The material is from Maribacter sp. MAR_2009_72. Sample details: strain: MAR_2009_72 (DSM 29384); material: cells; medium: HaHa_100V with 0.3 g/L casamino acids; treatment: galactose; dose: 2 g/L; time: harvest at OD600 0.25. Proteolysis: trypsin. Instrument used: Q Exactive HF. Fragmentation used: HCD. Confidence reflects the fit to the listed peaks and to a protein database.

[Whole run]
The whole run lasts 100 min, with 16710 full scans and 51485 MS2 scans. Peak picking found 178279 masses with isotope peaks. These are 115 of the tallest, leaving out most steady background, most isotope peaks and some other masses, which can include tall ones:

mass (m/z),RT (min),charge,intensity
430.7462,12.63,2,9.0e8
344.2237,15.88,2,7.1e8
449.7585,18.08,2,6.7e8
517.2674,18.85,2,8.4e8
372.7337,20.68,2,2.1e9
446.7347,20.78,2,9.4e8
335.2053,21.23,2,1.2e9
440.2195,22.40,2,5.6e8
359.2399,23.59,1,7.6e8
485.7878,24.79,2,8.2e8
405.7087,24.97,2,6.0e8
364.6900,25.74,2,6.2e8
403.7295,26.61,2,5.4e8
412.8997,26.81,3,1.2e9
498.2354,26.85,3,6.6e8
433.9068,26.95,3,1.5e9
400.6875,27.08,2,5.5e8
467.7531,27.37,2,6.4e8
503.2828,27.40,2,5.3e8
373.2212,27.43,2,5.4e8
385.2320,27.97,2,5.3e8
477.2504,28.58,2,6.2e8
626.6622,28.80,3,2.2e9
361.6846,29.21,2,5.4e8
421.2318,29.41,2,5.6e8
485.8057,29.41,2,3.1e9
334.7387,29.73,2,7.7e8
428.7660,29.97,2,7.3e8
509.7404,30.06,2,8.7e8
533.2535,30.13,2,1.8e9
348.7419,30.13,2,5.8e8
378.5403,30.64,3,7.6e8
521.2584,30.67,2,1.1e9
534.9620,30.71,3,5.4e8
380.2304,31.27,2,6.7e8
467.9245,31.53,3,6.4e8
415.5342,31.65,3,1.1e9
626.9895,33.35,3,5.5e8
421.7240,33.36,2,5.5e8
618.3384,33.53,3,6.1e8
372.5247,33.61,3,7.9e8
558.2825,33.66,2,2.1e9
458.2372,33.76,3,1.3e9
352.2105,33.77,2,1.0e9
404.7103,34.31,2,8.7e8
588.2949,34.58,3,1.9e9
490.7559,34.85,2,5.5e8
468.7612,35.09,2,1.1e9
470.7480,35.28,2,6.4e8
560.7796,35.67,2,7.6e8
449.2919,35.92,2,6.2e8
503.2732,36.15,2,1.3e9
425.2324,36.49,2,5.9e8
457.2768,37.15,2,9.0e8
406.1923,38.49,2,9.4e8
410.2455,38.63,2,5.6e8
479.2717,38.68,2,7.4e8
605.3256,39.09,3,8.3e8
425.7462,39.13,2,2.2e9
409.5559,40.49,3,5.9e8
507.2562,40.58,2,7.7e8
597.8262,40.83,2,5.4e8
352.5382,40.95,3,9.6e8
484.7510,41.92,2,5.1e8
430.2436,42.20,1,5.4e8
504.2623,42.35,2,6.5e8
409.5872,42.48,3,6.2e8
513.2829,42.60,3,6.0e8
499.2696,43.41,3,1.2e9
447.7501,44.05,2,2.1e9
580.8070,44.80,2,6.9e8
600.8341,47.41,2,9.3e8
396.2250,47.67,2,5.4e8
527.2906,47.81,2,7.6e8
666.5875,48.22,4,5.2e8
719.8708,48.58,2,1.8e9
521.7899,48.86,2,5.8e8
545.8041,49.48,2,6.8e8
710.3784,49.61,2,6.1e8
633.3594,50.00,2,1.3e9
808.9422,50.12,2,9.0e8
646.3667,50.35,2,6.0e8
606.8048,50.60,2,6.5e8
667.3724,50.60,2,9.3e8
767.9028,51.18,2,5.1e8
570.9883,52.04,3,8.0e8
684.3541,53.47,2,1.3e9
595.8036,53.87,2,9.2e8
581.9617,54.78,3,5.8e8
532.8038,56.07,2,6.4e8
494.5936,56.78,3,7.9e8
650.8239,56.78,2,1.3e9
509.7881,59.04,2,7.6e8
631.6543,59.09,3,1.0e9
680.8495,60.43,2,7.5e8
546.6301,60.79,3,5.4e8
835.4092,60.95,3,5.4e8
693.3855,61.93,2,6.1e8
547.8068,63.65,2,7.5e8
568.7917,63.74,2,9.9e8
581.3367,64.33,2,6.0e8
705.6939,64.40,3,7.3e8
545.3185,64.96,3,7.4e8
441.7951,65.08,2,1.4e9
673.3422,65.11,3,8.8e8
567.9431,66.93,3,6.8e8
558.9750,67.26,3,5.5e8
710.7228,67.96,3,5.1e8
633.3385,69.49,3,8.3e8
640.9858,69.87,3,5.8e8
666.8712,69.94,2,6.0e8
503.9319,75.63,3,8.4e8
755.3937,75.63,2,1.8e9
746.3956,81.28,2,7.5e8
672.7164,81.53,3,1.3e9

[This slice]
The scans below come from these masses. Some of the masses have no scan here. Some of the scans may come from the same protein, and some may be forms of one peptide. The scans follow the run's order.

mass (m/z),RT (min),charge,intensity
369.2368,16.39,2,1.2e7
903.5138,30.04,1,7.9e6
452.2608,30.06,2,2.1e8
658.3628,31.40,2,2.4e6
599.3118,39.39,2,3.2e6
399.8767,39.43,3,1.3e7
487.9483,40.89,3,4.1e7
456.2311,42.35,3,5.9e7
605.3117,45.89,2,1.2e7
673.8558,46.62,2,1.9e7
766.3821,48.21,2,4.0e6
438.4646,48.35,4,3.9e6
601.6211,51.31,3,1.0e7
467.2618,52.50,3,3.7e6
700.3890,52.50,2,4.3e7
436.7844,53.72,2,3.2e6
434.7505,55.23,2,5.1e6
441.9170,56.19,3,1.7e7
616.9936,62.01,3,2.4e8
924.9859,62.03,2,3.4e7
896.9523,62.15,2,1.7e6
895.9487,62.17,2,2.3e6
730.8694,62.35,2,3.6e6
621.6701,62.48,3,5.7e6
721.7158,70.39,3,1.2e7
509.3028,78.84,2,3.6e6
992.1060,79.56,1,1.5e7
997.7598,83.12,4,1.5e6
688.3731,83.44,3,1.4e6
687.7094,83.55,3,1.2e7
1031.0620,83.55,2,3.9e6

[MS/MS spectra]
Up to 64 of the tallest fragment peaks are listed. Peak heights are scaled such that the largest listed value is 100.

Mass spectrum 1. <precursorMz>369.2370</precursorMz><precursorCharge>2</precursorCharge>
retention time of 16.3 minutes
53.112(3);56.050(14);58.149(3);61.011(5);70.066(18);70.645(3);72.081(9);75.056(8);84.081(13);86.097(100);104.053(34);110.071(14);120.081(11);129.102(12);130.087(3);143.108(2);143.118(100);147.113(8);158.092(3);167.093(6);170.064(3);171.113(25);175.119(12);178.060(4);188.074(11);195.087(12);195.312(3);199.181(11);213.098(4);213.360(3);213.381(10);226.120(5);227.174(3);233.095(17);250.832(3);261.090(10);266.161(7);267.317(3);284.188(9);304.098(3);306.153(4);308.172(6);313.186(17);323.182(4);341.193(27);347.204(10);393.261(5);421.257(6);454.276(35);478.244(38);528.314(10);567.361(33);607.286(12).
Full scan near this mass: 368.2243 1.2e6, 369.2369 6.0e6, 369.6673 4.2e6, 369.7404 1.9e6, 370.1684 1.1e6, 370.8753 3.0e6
Likeliest peptide: GIIIGHK
How sure: 50%
Lower-ranked matches: none of these (confidence 50%)
Source protein: GTPase Era (era, A0A1H4JQK0, Maribacter dokdonensis), if the peptide is right
Peak identities: 147.113 y1 +K, 341.193 y3 +GH, 454.276 y4 +I, 567.361 y5 +I, 284.188 y5++, 171.113 b2 +GI, 129.102 y1-H2O, 130.087 y1-NH3, 266.161 y2-H2O, 323.182 y3-H2O, 143.118 a2, 167.093 int. GH-CO, 195.087 int. GH, 199.181 int. II-CO, 227.174 int. II, 308.172 int. IGH, 421.257 int. IIGH, 84.081 imm K-NH3, 86.097 imm L/I, 110.071 imm H

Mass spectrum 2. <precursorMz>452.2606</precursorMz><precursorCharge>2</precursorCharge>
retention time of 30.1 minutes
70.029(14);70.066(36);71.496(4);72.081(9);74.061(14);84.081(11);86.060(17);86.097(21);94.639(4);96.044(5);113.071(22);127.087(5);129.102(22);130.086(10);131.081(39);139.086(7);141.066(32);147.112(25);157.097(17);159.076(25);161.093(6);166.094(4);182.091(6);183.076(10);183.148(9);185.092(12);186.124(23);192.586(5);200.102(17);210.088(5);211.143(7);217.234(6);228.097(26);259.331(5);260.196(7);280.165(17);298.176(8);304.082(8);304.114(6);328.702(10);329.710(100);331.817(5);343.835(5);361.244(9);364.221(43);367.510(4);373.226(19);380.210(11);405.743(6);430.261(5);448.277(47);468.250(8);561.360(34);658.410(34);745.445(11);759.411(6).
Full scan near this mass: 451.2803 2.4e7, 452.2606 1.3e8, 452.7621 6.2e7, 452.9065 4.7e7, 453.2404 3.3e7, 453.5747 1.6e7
Likeliest peptide: GTSPLSTLK
How sure: 99%
Peak identities: 147.112 y1 +K, 260.196 y2 +L, 361.244 y3 +T, 448.277 y4 +S, 561.360 y5 +L, 658.410 y6 +P, 329.710 y6++, 745.445 y7 +S, 373.226 y7++, 159.076 b2 +GT, 129.102 y1-H2O, 130.086 y1-NH3, 430.261 y4-H2O, 364.221 y7-H2O++, 141.066 b2-H2O, 228.097 b3-H2O, 131.081 a2, 157.097 int. SP-CO, 183.148 int. PL-CO, 185.092 int. SP, 211.143 int. PL, 280.165 int. SPL-H2O, 298.176 int. SPL, 70.066 imm P, 74.061 imm T, 84.081 imm K-NH3, 86.097 imm L/I

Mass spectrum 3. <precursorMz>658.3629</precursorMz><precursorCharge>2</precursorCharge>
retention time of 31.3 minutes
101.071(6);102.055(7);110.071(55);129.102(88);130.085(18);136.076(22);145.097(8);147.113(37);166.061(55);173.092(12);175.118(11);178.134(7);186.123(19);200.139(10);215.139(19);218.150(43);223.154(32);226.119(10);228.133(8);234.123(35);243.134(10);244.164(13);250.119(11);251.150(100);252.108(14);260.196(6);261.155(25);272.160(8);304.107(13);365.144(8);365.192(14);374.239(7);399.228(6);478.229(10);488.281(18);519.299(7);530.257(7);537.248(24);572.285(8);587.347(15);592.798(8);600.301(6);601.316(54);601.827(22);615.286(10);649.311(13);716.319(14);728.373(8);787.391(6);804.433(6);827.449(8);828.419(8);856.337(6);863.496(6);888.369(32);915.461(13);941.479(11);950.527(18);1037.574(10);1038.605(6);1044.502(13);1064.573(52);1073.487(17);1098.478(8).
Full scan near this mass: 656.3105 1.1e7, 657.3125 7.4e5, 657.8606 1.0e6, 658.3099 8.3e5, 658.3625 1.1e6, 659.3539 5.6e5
Likeliest peptide: IHNSYIVNLNK at M+1
How sure: 99%
Peak identities: 147.113 y1 +K, 261.155 y2 +N, 374.239 y3 +L, 488.281 y4 +N, 587.347 y5 +V, 863.496 y7 +YI, 950.527 y8 +S, 1064.573 y9 +N, 601.316 y10++ +H, 251.150 b2 +IH, 365.192 b3 +N, 615.286 b5 +SY, 728.373 b6 +I, 827.449 b7 +V, 941.479 b8 +N, 129.102 y1-H2O, 130.085 y1-NH3, 592.798 y10-NH3++, 223.154 a2, 200.139 int. NL-CO, 228.133 int. NL, 252.108 int. HN, 365.144 int. NSY, 478.229 int. NSYI, 110.071 imm H, 136.076 imm Y

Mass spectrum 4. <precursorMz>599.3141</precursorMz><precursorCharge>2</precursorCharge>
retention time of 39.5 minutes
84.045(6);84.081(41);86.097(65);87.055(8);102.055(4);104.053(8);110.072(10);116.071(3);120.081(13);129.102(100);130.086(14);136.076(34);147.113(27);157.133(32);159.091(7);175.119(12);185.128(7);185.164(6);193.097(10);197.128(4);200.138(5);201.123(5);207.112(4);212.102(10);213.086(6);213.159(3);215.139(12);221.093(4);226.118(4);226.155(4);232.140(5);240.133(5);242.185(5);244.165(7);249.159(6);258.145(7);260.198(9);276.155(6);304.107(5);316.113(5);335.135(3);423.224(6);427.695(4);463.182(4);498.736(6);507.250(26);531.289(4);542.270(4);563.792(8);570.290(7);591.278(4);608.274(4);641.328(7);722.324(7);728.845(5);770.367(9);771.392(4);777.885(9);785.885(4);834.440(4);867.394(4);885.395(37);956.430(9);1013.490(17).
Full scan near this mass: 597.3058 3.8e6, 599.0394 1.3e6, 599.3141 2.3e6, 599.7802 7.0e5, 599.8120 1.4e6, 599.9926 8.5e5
Likeliest peptide: ALKDEAFFEK
How sure: 99%
Source protein: GTPase Era (era, A0A1H4JQK0, Maribacter dokdonensis)
Peak identities: 147.113 y1 +K, 276.155 y2 +E, 423.224 y3 +F, 570.290 y4 +F, 641.328 y5 +A, 770.367 y6 +E, 885.395 y7 +D, 1013.490 y8 +K, 507.250 y8++, 563.792 y9++ +L, 185.128 b2 +AL, 129.102 y1-H2O, 130.086 y1-NH3, 258.145 y2-H2O, 867.394 y7-H2O, 498.736 y8-NH3++, 157.133 a2, 242.185 int. LK, 316.113 int. DEA, 463.182 int. DEAF, 84.045 imm E-H2O, 84.081 imm K-NH3, 86.097 imm L/I, 102.055 imm E, 120.081 imm F

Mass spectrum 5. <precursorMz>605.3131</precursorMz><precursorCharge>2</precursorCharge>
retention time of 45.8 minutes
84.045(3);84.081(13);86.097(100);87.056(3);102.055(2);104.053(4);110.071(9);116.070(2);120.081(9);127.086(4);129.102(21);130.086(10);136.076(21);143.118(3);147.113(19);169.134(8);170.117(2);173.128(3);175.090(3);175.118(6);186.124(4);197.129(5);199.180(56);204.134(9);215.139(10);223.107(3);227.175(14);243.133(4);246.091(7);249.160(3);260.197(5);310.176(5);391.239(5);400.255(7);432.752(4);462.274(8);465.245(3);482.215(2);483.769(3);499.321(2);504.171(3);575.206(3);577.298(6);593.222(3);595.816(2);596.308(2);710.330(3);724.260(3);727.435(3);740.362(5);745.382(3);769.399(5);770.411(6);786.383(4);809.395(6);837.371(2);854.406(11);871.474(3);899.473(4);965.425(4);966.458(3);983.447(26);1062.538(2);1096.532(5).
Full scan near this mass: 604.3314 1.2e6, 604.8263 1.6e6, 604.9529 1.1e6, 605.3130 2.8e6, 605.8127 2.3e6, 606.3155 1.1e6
Likeliest peptide: IIENYDAMIK
How sure: 99%
Peak identities: 147.113 y1 +K, 260.197 y2 +I, 391.239 y3 +M, 462.274 y4 +A, 577.298 y5 +D, 740.362 y6 +Y, 854.406 y7 +N, 983.447 y8 +E, 1096.532 y9 +I, 227.175 b2 +II, 129.102 y1-H2O, 130.086 y1-NH3, 199.180 a2, 596.308 parent-H2O++, 215.139 int. IE-CO, 243.133 int. IE, 84.045 imm E-H2O, 84.081 imm K-NH3, 86.097 imm L/I, 87.056 imm N, 102.055 imm E, 104.053 imm M, 136.076 imm Y

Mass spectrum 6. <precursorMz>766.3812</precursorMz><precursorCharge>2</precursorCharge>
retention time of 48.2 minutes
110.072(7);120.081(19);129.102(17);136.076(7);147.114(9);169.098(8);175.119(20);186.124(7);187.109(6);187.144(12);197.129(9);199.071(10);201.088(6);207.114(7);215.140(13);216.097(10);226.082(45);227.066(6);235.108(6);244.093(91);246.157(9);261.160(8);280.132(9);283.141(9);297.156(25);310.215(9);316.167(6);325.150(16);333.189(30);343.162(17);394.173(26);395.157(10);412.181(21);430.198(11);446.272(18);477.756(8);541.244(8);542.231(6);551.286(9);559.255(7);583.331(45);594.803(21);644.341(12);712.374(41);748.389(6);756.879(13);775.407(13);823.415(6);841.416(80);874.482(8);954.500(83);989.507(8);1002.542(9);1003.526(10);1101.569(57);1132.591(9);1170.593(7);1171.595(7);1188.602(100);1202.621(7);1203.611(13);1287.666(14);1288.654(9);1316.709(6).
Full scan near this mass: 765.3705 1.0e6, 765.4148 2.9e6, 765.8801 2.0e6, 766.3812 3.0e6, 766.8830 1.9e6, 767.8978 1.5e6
Likeliest peptide: ENVSFLEEHLSAR at M+1
How sure: 99%
Peak identities: 175.119 y1 +R, 246.157 y2 +A, 333.189 y3 +S, 446.272 y4 +L, 583.331 y5 +H, 712.374 y6 +E, 841.416 y7 +E, 954.500 y8 +L, 477.756 y8++, 1101.569 y9 +F, 551.286 y9++, 1188.602 y10 +S, 594.803 y10++, 1287.666 y11 +V, 644.341 y11++, 244.093 b2 +EN, 343.162 b3 +V, 430.198 b4 +S, 1170.593 y10-H2O, 226.082 b2-H2O, 227.066 b2-NH3, 325.150 b3-H2O, 412.181 b4-H2O, 559.255 b5-H2O, 216.097 a2, 756.879 parent-H2O++, 169.098 int. VS-H2O, 187.109 int. VS, 207.114 int. SF-CO, 235.108 int. SF, 261.160 int. FL, 110.072 imm H, 120.081 imm F, 1171.595 y10-H2O isotope

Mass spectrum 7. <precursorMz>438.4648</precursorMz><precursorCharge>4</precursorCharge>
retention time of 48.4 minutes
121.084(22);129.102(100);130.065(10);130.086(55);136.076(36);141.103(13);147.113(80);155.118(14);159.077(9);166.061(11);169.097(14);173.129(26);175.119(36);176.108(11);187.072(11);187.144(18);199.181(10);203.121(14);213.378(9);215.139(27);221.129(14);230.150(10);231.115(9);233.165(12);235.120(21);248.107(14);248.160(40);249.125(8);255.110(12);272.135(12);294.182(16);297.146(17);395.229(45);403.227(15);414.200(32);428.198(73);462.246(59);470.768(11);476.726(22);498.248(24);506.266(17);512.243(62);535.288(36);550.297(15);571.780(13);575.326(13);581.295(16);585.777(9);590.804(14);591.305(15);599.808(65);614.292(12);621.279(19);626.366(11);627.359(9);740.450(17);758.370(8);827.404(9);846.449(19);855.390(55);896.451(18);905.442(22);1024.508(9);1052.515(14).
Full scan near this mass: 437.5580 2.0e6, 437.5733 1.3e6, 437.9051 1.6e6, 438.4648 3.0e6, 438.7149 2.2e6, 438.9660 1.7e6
Likeliest peptide: DRWYPHPAFGEFTK
How sure: 99%
Peak identities: 147.113 y1 +K, 248.160 y2 +T, 395.229 y3 +F, 581.295 y5 +GE, 896.451 y8 +PAF, 272.135 b2 +DR, 621.279 b4 +WY, 855.390 b6 +PH, 428.198 b6++, 476.726 b7++ +P, 512.243 b8++ +A, 585.777 b9++ +F, 614.292 b10++ +G, 129.102 y1-H2O, 130.086 y1-NH3, 230.150 y2-H2O, 506.266 y4-H2O, 255.110 b2-NH3, 136.076 imm Y

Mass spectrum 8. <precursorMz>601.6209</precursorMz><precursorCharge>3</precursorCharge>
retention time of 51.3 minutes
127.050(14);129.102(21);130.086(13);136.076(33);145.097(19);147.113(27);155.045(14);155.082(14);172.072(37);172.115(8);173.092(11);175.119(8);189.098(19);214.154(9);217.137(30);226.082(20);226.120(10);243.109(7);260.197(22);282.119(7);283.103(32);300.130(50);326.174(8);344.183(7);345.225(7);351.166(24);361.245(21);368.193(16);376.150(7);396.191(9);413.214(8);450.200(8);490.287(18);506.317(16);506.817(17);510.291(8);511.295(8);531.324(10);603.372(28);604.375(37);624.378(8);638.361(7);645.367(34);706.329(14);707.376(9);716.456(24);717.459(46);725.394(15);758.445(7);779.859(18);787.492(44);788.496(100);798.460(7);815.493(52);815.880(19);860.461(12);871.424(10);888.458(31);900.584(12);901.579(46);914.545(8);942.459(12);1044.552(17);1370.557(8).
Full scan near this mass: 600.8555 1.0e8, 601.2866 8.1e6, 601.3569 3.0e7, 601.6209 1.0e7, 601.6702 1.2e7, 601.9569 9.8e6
Likeliest peptide: ATAFTEDRDFMQEIK at M+1
How sure: 90%
Peak identities: 147.113 y1 +K, 260.197 y2 +I, 706.329 y11++, 779.859 y12++ +F, 173.092 b2 +AT, 129.102 y1-H2O, 130.086 y1-NH3, 155.082 b2-H2O, 226.120 b3-H2O, 145.097 a2

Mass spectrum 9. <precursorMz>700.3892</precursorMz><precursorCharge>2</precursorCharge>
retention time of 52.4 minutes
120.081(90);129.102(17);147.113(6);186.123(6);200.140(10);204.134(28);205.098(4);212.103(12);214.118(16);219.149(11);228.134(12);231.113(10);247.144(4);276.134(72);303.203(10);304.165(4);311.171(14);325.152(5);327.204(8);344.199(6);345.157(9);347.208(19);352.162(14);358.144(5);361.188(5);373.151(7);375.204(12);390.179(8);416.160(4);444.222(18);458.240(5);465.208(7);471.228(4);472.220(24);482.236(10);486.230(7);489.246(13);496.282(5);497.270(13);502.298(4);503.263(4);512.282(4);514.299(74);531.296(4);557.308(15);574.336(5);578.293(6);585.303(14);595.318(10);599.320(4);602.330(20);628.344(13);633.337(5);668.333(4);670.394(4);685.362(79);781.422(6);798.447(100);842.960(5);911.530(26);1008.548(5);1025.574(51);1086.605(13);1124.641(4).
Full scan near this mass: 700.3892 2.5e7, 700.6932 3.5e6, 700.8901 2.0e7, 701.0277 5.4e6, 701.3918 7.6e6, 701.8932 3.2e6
Likeliest peptide: AGFVNIIGNPNVGK
How sure: 99%
Source protein: GTPase Era (era, A0A1H4JQK0, Maribacter dokdonensis)
Peak identities: 147.113 y1 +K, 204.134 y2 +G, 303.203 y3 +V, 514.299 y5 +PN, 628.344 y6 +N, 685.362 y7 +G, 798.447 y8 +I, 911.530 y9 +I, 1025.574 y10 +N, 1124.641 y11 +V, 276.134 b3 +AGF, 375.204 b4 +V, 489.246 b5 +N, 602.330 b6 +I, 129.102 y1-H2O, 186.123 y2-H2O, 497.270 y5-NH3, 668.333 y7-NH3, 781.422 y8-NH3, 1008.548 y10-NH3, 472.220 b5-NH3, 585.303 b6-NH3, 347.208 a4, 574.336 a6, 200.140 int. NI-CO, 205.098 int. GF, 212.103 int. NP, 214.118 int. VN, 219.149 int. FV-CO, 228.134 int. NI, 247.144 int. FV, 304.165 int. GFV, 311.171 int. PNV, 327.204 int. VNI, 361.188 int. FVN, 120.081 imm F

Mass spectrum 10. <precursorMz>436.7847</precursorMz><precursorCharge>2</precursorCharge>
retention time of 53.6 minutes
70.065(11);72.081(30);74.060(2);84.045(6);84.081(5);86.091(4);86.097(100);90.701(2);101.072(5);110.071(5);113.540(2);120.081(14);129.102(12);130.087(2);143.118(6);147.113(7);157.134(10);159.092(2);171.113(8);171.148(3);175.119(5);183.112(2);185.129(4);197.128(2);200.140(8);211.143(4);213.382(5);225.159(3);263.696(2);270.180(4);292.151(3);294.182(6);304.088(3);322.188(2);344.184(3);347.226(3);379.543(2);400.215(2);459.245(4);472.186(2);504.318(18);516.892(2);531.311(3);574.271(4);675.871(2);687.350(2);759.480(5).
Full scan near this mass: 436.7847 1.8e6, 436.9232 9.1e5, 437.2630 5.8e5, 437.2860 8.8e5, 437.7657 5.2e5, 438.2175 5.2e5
Likeliest peptide: LGVVPIFK
How sure: 90%
Source protein: Helicase conserved C-terminal domain-containing protein (SAMN05192540_1297, A0A1H4LFV5, Maribacter dokdonensis)
Peak identities: 147.113 y1 +K, 294.182 y2 +F, 504.318 y4 +PI, 759.480 y7 +GVV, 171.113 b2 +LG, 270.180 b3 +V, 129.102 y1-H2O, 130.087 y1-NH3, 143.118 a2, 197.128 int. VP, 211.143 int. PI, 70.065 imm P, 72.081 imm V, 84.081 imm K-NH3, 86.097 imm L/I, 120.081 imm F

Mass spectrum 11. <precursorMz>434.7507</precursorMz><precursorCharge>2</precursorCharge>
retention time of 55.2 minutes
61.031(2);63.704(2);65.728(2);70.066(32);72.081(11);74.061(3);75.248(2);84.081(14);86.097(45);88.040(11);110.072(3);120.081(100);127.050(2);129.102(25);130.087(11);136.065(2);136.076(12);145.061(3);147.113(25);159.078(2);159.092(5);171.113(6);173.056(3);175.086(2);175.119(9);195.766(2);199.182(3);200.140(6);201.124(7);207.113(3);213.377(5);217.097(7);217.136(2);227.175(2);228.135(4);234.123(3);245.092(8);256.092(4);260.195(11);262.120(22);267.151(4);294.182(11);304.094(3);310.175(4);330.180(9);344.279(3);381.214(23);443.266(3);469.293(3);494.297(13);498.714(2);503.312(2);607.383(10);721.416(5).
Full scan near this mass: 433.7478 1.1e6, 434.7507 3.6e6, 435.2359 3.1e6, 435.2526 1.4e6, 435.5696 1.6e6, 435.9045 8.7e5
Likeliest peptide: FNIISFK
How sure: 99%
Peak identities: 147.113 y1 +K, 294.182 y2 +F, 381.214 y3 +S, 494.297 y4 +I, 607.383 y5 +I, 262.120 b2 +FN, 129.102 y1-H2O, 130.087 y1-NH3, 245.092 b2-NH3, 234.123 a2, 199.182 int. II-CO, 200.140 int. NI-CO, 201.124 int. IS, 227.175 int. II, 228.135 int. NI, 84.081 imm K-NH3, 86.097 imm L/I, 120.081 imm F

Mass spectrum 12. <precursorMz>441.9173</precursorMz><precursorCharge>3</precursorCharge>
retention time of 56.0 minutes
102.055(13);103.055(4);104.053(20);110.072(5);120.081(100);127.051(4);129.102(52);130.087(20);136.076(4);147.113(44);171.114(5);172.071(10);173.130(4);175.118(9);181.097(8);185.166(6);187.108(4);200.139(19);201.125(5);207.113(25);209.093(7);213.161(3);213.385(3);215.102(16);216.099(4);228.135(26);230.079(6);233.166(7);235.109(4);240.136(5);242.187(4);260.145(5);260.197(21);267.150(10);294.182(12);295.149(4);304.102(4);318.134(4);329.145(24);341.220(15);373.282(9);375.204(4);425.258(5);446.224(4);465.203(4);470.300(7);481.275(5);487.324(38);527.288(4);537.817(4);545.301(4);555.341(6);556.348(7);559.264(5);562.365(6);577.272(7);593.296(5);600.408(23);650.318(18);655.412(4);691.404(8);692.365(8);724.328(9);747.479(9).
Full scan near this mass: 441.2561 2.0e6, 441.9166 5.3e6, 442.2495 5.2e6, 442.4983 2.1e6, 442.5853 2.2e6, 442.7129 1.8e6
Likeliest peptide: MKTSEFLNLLK
How sure: 99%
Peak identities: 147.113 y1 +K, 260.197 y2 +L, 373.282 y3 +L, 487.324 y4 +N, 600.408 y5 +L, 747.479 y6 +F, 260.145 b2 +MK, 181.097 b3++ +T, 577.272 b5 +SE, 724.328 b6 +F, 129.102 y1-H2O, 130.087 y1-NH3, 242.187 y2-H2O, 470.300 y4-NH3, 216.099 b4-NH3++, 559.264 b5-H2O, 200.139 int. LN-CO, 228.135 int. LN, 341.220 int. LNL, 375.204 int. FLN, 446.224 int. KTSE, 102.055 imm E, 104.053 imm M, 120.081 imm F

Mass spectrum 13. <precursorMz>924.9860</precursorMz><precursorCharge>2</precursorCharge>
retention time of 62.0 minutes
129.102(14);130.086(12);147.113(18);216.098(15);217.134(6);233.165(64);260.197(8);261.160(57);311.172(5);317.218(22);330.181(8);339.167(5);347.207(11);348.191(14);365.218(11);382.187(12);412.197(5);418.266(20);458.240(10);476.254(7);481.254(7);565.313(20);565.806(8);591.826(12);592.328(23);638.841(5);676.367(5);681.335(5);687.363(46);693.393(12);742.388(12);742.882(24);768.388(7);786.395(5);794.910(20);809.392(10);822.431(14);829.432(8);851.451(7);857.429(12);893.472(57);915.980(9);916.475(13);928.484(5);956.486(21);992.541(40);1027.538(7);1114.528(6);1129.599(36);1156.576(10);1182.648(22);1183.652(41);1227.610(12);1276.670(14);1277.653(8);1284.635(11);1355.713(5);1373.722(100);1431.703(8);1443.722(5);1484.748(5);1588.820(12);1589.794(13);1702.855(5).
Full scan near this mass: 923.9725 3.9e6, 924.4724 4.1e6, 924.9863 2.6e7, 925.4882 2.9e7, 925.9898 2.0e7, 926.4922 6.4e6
Likeliest peptide: FLSQPFHVAEQFTGLK
How sure: 99%
Peak identities: 147.113 y1 +K, 260.197 y2 +L, 317.218 y3 +G, 418.266 y4 +T, 693.393 y6 +QF, 822.431 y7 +E, 893.472 y8 +A, 992.541 y9 +V, 1129.599 y10 +H, 1276.670 y11 +F, 638.841 y11++, 1373.722 y12 +P, 687.363 y12++, 1588.820 y14 +SQ, 794.910 y14++, 851.451 y15++ +L, 261.160 b2 +FL, 348.191 b3 +S, 476.254 b4 +Q, 857.429 b7 +PFH, 1027.538 b9 +VA, 1156.576 b10 +E, 1284.635 b11 +Q, 1431.703 b12 +F, 1702.855 b15 +TGL, 129.102 y1-H2O, 130.086 y1-NH3, 676.367 y6-NH3, 1355.713 y12-H2O, 1484.748 y13-NH3, 742.388 y13-H2O++, 742.882 y13-NH3++, 330.181 b3-H2O, 458.240 b4-H2O, 233.165 a2, 829.432 a7, 915.980 parent-H2O++, 916.475 parent-NH3++, 216.098 int. SQ, 382.187 int. PFH, 481.254 int. PFHV, 681.335 int. PFHVAE

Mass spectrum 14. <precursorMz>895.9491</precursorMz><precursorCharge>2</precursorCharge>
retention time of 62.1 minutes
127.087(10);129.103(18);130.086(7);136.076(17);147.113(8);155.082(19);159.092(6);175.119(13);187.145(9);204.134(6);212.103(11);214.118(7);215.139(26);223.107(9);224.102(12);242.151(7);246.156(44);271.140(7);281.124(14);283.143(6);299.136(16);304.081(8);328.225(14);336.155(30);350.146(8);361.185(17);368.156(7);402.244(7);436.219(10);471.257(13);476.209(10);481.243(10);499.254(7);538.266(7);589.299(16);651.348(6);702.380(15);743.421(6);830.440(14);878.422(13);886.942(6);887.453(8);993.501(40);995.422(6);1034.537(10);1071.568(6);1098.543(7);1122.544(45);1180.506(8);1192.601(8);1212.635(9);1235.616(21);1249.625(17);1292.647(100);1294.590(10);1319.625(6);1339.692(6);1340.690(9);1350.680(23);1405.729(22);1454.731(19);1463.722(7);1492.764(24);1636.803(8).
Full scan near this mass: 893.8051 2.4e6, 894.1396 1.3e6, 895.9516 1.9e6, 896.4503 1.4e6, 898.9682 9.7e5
Likeliest peptide: GPGSSIGLEYQILDDAR
How sure: 99%
Peak identities: 175.119 y1 +R, 246.156 y2 +A, 361.185 y3 +D, 476.209 y4 +D, 589.299 y5 +L, 702.380 y6 +I, 830.440 y7 +Q, 993.501 y8 +Y, 1122.544 y9 +E, 1235.616 y10 +L, 1292.647 y11 +G, 1405.729 y12 +I, 1492.764 y13 +S, 1636.803 y15 +GS, 155.082 b2 +GP, 212.103 b3 +G, 299.136 b4 +S, 499.254 b6 +SI, 281.124 b4-H2O, 368.156 b5-H2O, 481.243 b6-H2O, 538.266 b7-H2O, 651.348 b8-H2O, 127.087 a2, 271.140 a4, 471.257 a6, 886.942 parent-H2O++, 242.151 int. QI, 136.076 imm Y

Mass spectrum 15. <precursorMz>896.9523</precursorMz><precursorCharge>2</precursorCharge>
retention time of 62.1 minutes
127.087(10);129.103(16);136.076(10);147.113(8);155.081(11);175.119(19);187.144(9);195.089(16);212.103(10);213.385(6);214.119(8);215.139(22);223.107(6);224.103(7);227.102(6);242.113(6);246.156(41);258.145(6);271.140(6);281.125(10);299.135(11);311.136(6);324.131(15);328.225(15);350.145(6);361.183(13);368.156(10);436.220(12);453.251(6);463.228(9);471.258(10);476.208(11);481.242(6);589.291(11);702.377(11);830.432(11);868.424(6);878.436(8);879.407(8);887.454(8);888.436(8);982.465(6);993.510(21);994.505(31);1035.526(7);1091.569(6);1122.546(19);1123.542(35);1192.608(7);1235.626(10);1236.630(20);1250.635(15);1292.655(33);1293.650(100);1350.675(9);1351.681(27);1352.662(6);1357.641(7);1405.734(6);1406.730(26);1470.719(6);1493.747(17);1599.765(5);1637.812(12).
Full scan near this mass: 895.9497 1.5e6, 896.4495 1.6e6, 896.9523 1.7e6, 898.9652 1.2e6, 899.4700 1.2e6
Likeliest peptide: GPGSSIGLEYQILDDAR at M+2
How sure: 99%
Peak identities: 175.119 y1 +R, 246.156 y2 +A, 361.183 y3 +D, 476.208 y4 +D, 589.291 y5 +L, 702.377 y6 +I, 830.432 y7 +Q, 993.510 y8 +Y, 1122.546 y9 +E, 1235.626 y10 +L, 1292.655 y11 +G, 1405.734 y12 +I, 155.081 b2 +GP, 212.103 b3 +G, 299.135 b4 +S, 281.125 b4-H2O, 368.156 b5-H2O, 481.242 b6-H2O, 1599.765 b16-NH3, 127.087 a2, 271.140 a4, 224.103 int. PGS-H2O, 242.113 int. PGS, 258.145 int. SIG, 136.076 imm Y, 994.505 y8 isotope, 1123.542 y9 isotope, 1236.630 y10 isotope, 1293.650 y11 isotope, 1406.730 y12 isotope

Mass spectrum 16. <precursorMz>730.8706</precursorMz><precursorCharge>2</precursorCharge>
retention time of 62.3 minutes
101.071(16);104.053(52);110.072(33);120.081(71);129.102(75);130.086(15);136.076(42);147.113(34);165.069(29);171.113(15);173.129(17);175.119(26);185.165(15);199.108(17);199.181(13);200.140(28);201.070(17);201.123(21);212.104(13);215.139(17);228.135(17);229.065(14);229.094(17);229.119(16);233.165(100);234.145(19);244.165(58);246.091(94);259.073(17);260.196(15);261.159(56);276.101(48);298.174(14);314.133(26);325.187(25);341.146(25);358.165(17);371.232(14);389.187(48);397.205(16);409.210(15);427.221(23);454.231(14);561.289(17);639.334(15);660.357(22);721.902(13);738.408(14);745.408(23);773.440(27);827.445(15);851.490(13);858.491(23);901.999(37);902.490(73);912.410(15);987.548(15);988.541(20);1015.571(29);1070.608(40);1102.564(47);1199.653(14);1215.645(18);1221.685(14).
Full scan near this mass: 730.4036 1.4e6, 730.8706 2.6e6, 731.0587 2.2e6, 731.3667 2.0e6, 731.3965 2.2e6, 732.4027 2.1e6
Likeliest peptide: MNIDEIENIELK
How sure: 99%
Peak identities: 147.113 y1 +K, 260.196 y2 +L, 745.408 y6, 858.491 y7 +I, 1102.564 y9 +DE, 1215.645 y10 +I, 246.091 b2 +MN, 129.102 y1-H2O, 130.086 y1-NH3, 371.232 y3-H2O, 229.065 b2-NH3, 104.053 imm M

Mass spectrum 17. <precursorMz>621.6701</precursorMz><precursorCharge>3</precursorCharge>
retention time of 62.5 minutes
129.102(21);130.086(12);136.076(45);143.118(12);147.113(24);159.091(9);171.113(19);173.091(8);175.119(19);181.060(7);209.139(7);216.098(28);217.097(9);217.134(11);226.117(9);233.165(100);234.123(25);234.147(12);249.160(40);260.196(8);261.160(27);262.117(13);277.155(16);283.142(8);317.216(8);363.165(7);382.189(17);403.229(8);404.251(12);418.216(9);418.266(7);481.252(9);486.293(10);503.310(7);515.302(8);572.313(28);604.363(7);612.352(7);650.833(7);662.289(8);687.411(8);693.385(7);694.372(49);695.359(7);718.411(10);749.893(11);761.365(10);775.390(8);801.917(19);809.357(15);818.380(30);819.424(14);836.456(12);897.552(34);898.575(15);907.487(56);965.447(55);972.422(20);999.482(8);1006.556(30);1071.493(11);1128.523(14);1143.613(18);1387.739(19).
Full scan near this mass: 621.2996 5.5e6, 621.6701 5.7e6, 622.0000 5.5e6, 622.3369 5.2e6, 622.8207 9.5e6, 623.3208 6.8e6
Against scan 13, the neutral mass is about 14.03 Da heavier. Recurring here: that scan's b2, y1, y2, y3 and y4. Moved by the same mass: scan 13's y7 to 836.456, y8 to 907.487, y9 to 1006.556, y10 to 1143.613, y12 to 1387.739.
Likeliest peptide: FLSQPFHVAE[+14.0157]QFTGLK
How sure: 90%
Peak identities: 147.113 y1 +K, 260.196 y2 +L, 317.216 y3 +G, 418.266 y4 +T, 836.456 y7 +E[+14.0157]QF, 907.487 y8 +A, 1006.556 y9 +V, 1143.613 y10 +H, 572.313 y10++, 1387.739 y12 +PF, 694.372 y12++, 801.917 y14++ +SQ, 261.160 b2 +FL, 129.102 y1-H2O, 130.086 y1-NH3, 819.424 y7-NH3, 749.893 y13-NH3++, 233.165 a2, 382.189 int. PFH, 481.252 int. PFHV

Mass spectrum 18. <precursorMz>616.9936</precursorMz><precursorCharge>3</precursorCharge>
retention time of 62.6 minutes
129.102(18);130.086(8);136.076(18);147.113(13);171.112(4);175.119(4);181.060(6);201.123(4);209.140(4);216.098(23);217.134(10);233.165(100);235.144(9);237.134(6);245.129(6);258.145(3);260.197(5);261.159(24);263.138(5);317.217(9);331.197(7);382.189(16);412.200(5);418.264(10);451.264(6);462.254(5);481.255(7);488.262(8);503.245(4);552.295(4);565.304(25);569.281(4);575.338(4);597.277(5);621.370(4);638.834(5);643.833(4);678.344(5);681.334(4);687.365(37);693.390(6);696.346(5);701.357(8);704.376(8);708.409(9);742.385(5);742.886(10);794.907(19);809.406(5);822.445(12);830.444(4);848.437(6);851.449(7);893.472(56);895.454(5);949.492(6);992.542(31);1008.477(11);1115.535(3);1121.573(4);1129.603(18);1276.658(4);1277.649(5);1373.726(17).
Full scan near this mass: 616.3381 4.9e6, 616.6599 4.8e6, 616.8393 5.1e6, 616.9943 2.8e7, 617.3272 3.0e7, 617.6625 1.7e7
Same neutral mass as scan 13, in a different charge state. The peaks in common include that scan's y9, y10, y11, y11++, y12, y12++, y14++ and y15++.
Likeliest peptide: FLSQPFHVAEQFTGLK
How sure: 99%
Peak identities: 147.113 y1 +K, 260.197 y2 +L, 317.217 y3 +G, 418.264 y4 +T, 693.390 y6 +QF, 822.445 y7 +E, 893.472 y8 +A, 992.542 y9 +V, 1129.603 y10 +H, 565.304 y10++, 1276.658 y11 +F, 638.834 y11++, 1373.726 y12 +P, 687.365 y12++, 794.907 y14++ +SQ, 851.449 y15++ +L, 261.159 b2 +FL, 129.102 y1-H2O, 130.086 y1-NH3, 201.123 y4-NH3++, 488.262 y9-NH3++, 742.385 y13-H2O++, 742.886 y13-NH3++, 233.165 a2, 171.112 int. VA, 209.140 int. HV-CO, 216.098 int. SQ, 217.134 int. PF-CO, 237.134 int. HV, 245.129 int. PF, 382.189 int. PFH, 481.255 int. PFHV, 552.295 int. PFHVA, 681.334 int. PFHVAE

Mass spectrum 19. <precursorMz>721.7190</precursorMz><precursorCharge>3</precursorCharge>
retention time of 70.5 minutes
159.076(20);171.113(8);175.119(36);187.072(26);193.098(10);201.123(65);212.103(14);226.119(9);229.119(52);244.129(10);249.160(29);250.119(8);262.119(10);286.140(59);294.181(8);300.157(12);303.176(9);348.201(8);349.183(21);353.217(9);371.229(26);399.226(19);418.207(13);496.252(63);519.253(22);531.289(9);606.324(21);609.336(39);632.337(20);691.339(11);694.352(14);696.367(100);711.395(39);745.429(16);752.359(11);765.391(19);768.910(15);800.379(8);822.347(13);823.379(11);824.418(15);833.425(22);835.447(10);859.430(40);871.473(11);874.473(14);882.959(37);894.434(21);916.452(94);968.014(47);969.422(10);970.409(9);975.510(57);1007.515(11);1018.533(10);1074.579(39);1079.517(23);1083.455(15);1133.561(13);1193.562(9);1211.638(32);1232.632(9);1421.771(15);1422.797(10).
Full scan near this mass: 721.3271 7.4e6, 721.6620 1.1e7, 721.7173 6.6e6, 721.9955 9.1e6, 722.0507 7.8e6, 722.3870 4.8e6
Likeliest peptide: VEGLVEDPIHVTEIITAGDR
How sure: 90%
Peak identities: 175.119 y1 +R, 418.207 y4 +AGD, 519.253 y5 +T, 632.337 y6 +I, 745.429 y7 +I, 874.473 y8 +E, 975.510 y9 +T, 1074.579 y10 +V, 1211.638 y11 +H, 606.324 y11++, 1421.771 y13 +PI, 711.395 y13++, 768.910 y14++ +D, 833.425 y15++ +E, 882.959 y16++ +V, 968.014 y18++ +GL, 229.119 b2 +VE, 286.140 b3 +G, 399.226 b4 +L, 824.418 y15-H2O++, 201.123 a2, 371.229 a4, 171.113 int. GL, 300.157 int. EGL, 348.201 int. PIH
Looks chimeric with: GEMDKFNFNYGYSLFSSR/3 at m/z 721.33, with 187.072 b2, 349.183 y3, 496.252 y4, 609.336 y5, 696.367 y6, 822.347 b7, 859.430 y7, 916.452 y8, 969.422 b8, 1079.517 y9, 1083.455 b9, 1193.562 y10

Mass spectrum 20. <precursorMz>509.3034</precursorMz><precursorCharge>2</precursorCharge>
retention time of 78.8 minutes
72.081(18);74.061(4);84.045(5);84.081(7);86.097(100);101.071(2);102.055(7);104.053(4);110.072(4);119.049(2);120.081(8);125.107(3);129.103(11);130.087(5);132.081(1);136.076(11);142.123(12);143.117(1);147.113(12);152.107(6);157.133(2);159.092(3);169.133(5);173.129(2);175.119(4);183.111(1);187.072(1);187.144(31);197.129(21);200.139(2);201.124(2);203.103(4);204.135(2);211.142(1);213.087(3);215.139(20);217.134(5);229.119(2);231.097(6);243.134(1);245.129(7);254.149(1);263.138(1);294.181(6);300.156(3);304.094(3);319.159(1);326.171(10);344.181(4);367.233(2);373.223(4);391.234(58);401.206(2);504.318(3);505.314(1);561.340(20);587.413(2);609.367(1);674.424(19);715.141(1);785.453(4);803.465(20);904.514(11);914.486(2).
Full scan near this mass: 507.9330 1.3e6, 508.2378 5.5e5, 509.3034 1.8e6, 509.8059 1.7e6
Likeliest peptide: TLEISKAQK
How sure: 60%
Lower-ranked matches: none of these (confidence 40%)
Peak identities: 147.113 y1 +K, 561.340 y5, 674.424 y6 +I, 803.465 y7 +E, 215.139 b2 +TL, 344.181 b3 +E, 129.103 y1-H2O, 130.087 y1-NH3, 785.453 y7-H2O, 197.129 b2-H2O, 326.171 b3-H2O, 74.061 a1, 187.144 a2, 173.129 int. IS-CO, 183.111 int. IS-H2O, 200.139 int. KA, 201.124 int. IS, 243.134 int. LE, 84.045 imm E-H2O, 84.081 imm K-NH3, 86.097 imm L/I, 101.071 imm Q, 102.055 imm E

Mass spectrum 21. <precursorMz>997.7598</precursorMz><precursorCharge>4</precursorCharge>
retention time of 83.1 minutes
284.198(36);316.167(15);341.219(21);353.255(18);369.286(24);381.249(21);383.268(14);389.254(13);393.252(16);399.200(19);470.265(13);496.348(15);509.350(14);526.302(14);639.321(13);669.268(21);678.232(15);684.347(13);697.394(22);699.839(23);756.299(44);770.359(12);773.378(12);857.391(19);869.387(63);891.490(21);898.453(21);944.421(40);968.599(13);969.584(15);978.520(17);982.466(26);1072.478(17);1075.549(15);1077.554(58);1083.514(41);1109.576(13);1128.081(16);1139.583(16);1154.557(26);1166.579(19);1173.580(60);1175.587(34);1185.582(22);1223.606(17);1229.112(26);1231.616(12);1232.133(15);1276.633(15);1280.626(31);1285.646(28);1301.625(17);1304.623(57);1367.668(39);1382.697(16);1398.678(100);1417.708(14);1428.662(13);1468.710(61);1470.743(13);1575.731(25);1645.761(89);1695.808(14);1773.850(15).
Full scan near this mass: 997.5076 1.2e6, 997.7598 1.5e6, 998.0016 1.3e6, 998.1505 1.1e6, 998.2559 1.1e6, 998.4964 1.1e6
Likeliest peptide: ILGIVN[+0.9840]GDDFQMILSDTPGIIKPAYELQSSMMDFVK at M+1
How sure: 90%
Source protein: GTPase Era (era, A0A1H4JQK0, Maribacter dokdonensis)
Peak identities: 393.252 y3 +FVK, 639.321 y5 +MD, 770.359 y6 +M, 857.391 y7 +S, 944.421 y8 +S, 1072.478 y9 +Q, 1185.582 y10 +L, 1645.761 y14, 1773.850 y15 +K, 1077.554 y19++, 1128.081 y20++ +T, 1229.112 y22++ +SD, 1285.646 y23++ +L, 284.198 b3 +ILG, 496.348 b5 +IV, 898.453 b9, 1173.580 b11 +FQ, 1304.623 b12 +M, 1417.708 b13 +I, 1276.633 y23-H2O++, 381.249 int. PGII, 383.268 int. LGIV

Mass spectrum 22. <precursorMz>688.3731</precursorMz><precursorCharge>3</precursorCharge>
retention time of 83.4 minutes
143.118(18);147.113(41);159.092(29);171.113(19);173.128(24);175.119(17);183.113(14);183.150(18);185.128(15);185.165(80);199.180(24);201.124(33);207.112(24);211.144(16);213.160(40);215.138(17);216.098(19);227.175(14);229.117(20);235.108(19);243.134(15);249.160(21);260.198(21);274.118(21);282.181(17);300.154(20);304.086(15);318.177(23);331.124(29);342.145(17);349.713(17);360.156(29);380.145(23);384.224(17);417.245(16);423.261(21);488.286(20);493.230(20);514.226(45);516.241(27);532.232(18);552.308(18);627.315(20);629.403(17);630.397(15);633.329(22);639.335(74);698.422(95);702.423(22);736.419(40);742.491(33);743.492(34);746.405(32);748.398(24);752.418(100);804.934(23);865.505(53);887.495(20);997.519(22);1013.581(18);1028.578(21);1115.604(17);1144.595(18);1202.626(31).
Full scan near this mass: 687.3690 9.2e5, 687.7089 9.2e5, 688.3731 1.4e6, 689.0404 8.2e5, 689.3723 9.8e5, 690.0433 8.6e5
Likeliest peptide: IVSFGELLSSYIISEYLK at M+2
How sure: 90%
Peak identities: 147.113 y1 +K, 260.198 y2 +L, 423.261 y3 +Y, 552.308 y4 +E, 639.335 y5 +S, 752.418 y6 +I, 865.505 y7 +I, 1028.578 y8 +Y, 1115.604 y9 +S, 1202.626 y10 +S, 213.160 b2 +IV, 633.329 b6, 746.405 b7 +L, 282.181 b3-H2O, 185.165 a2, 300.154 int. GEL, 380.145 int. SEY, 493.230 int. ISEY

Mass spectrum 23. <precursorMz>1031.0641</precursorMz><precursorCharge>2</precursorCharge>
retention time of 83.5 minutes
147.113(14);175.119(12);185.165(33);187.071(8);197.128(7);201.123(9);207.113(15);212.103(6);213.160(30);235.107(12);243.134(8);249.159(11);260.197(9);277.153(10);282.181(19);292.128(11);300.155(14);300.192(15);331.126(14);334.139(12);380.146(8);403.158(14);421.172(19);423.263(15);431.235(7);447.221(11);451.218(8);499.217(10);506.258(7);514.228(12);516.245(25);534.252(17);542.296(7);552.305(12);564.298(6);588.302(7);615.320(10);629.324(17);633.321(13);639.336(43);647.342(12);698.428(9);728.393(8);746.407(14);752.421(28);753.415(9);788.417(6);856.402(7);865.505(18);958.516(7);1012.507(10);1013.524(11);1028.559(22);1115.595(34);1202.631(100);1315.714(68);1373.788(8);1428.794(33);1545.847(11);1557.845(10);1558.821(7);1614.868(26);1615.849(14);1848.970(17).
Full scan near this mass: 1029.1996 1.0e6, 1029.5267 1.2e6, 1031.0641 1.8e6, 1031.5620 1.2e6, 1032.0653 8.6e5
Likeliest peptide: IVSFGELLSSYIISEYLK
How sure: 99%
Peak identities: 147.113 y1 +K, 260.197 y2 +L, 423.263 y3 +Y, 552.305 y4 +E, 639.336 y5 +S, 752.421 y6 +I, 865.505 y7 +I, 1028.559 y8 +Y, 1115.595 y9 +S, 1202.631 y10 +S, 1315.714 y11 +L, 1428.794 y12 +L, 1557.845 y13 +E, 1614.868 y14 +G, 1848.970 y16 +SF, 213.160 b2 +IV, 300.192 b3 +S, 633.321 b6 +FGE, 746.407 b7 +L, 282.181 b3-H2O, 615.320 b6-H2O, 728.393 b7-H2O, 185.165 a2, 187.071 int. GE, 201.123 int. LS, 207.113 int. SF-CO, 235.107 int. SF, 243.134 int. EL, 249.159 int. YI-CO, 277.153 int. YI, 292.128 int. SFG, 300.155 int. GEL, 334.139 int. FGE, 380.146 int. SEY, 421.172 int. SFGE, 447.221 int. FGEL, 451.218 int. LSSY

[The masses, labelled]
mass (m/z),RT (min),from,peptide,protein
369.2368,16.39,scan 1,GIIIGHK (only a guess),"era, if the peptide is right"
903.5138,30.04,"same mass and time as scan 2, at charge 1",GTSPLSTLK,-
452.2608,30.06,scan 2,GTSPLSTLK,-
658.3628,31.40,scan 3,IHNSYIVNLNK at M+1,-
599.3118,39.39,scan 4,ALKDEAFFEK,era
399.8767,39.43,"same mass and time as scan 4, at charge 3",ALKDEAFFEK,era
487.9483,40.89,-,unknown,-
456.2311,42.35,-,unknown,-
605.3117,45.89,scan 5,IIENYDAMIK,-
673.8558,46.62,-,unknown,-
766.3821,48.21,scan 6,ENVSFLEEHLSAR at M+1,-
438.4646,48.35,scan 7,DRWYPHPAFGEFTK,-
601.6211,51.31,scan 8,ATAFTEDRDFMQEIK at M+1,-
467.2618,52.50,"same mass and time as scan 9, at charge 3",AGFVNIIGNPNVGK,era
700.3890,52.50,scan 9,AGFVNIIGNPNVGK,era
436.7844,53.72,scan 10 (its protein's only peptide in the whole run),LGVVPIFK,Helicase conserved C-terminal domain-containing protein (A0A1H4LFV5) (rests on one peptide)
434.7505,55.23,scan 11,FNIISFK,-
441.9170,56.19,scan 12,MKTSEFLNLLK,-
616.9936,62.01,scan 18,FLSQPFHVAEQFTGLK,-
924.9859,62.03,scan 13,FLSQPFHVAEQFTGLK,-
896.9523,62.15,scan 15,GPGSSIGLEYQILDDAR at M+2,-
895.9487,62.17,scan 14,GPGSSIGLEYQILDDAR,-
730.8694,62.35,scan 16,MNIDEIENIELK,-
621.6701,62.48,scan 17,FLSQPFHVAE[+14.0157]QFTGLK,-
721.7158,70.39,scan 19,VEGLVEDPIHVTEIITAGDR,-
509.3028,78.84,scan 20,TLEISKAQK (uncertain),-
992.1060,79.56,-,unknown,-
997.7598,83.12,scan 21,ILGIVN[+0.9840]GDDFQMILSDTPGIIKPAYELQSSMMDFVK at M+1,era
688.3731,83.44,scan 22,IVSFGELLSSYIISEYLK at M+2,-
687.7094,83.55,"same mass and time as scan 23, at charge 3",IVSFGELLSSYIISEYLK,-
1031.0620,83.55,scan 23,IVSFGELLSSYIISEYLK,-

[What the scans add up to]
- Scans 4, 9 and 21: 3 peptides of GTPase Era (era, A0A1H4JQK0, Maribacter dokdonensis). These scans cover residues 6-19, 45-80 and 99-108 of its 294 residues. Scan 1 may belong here too.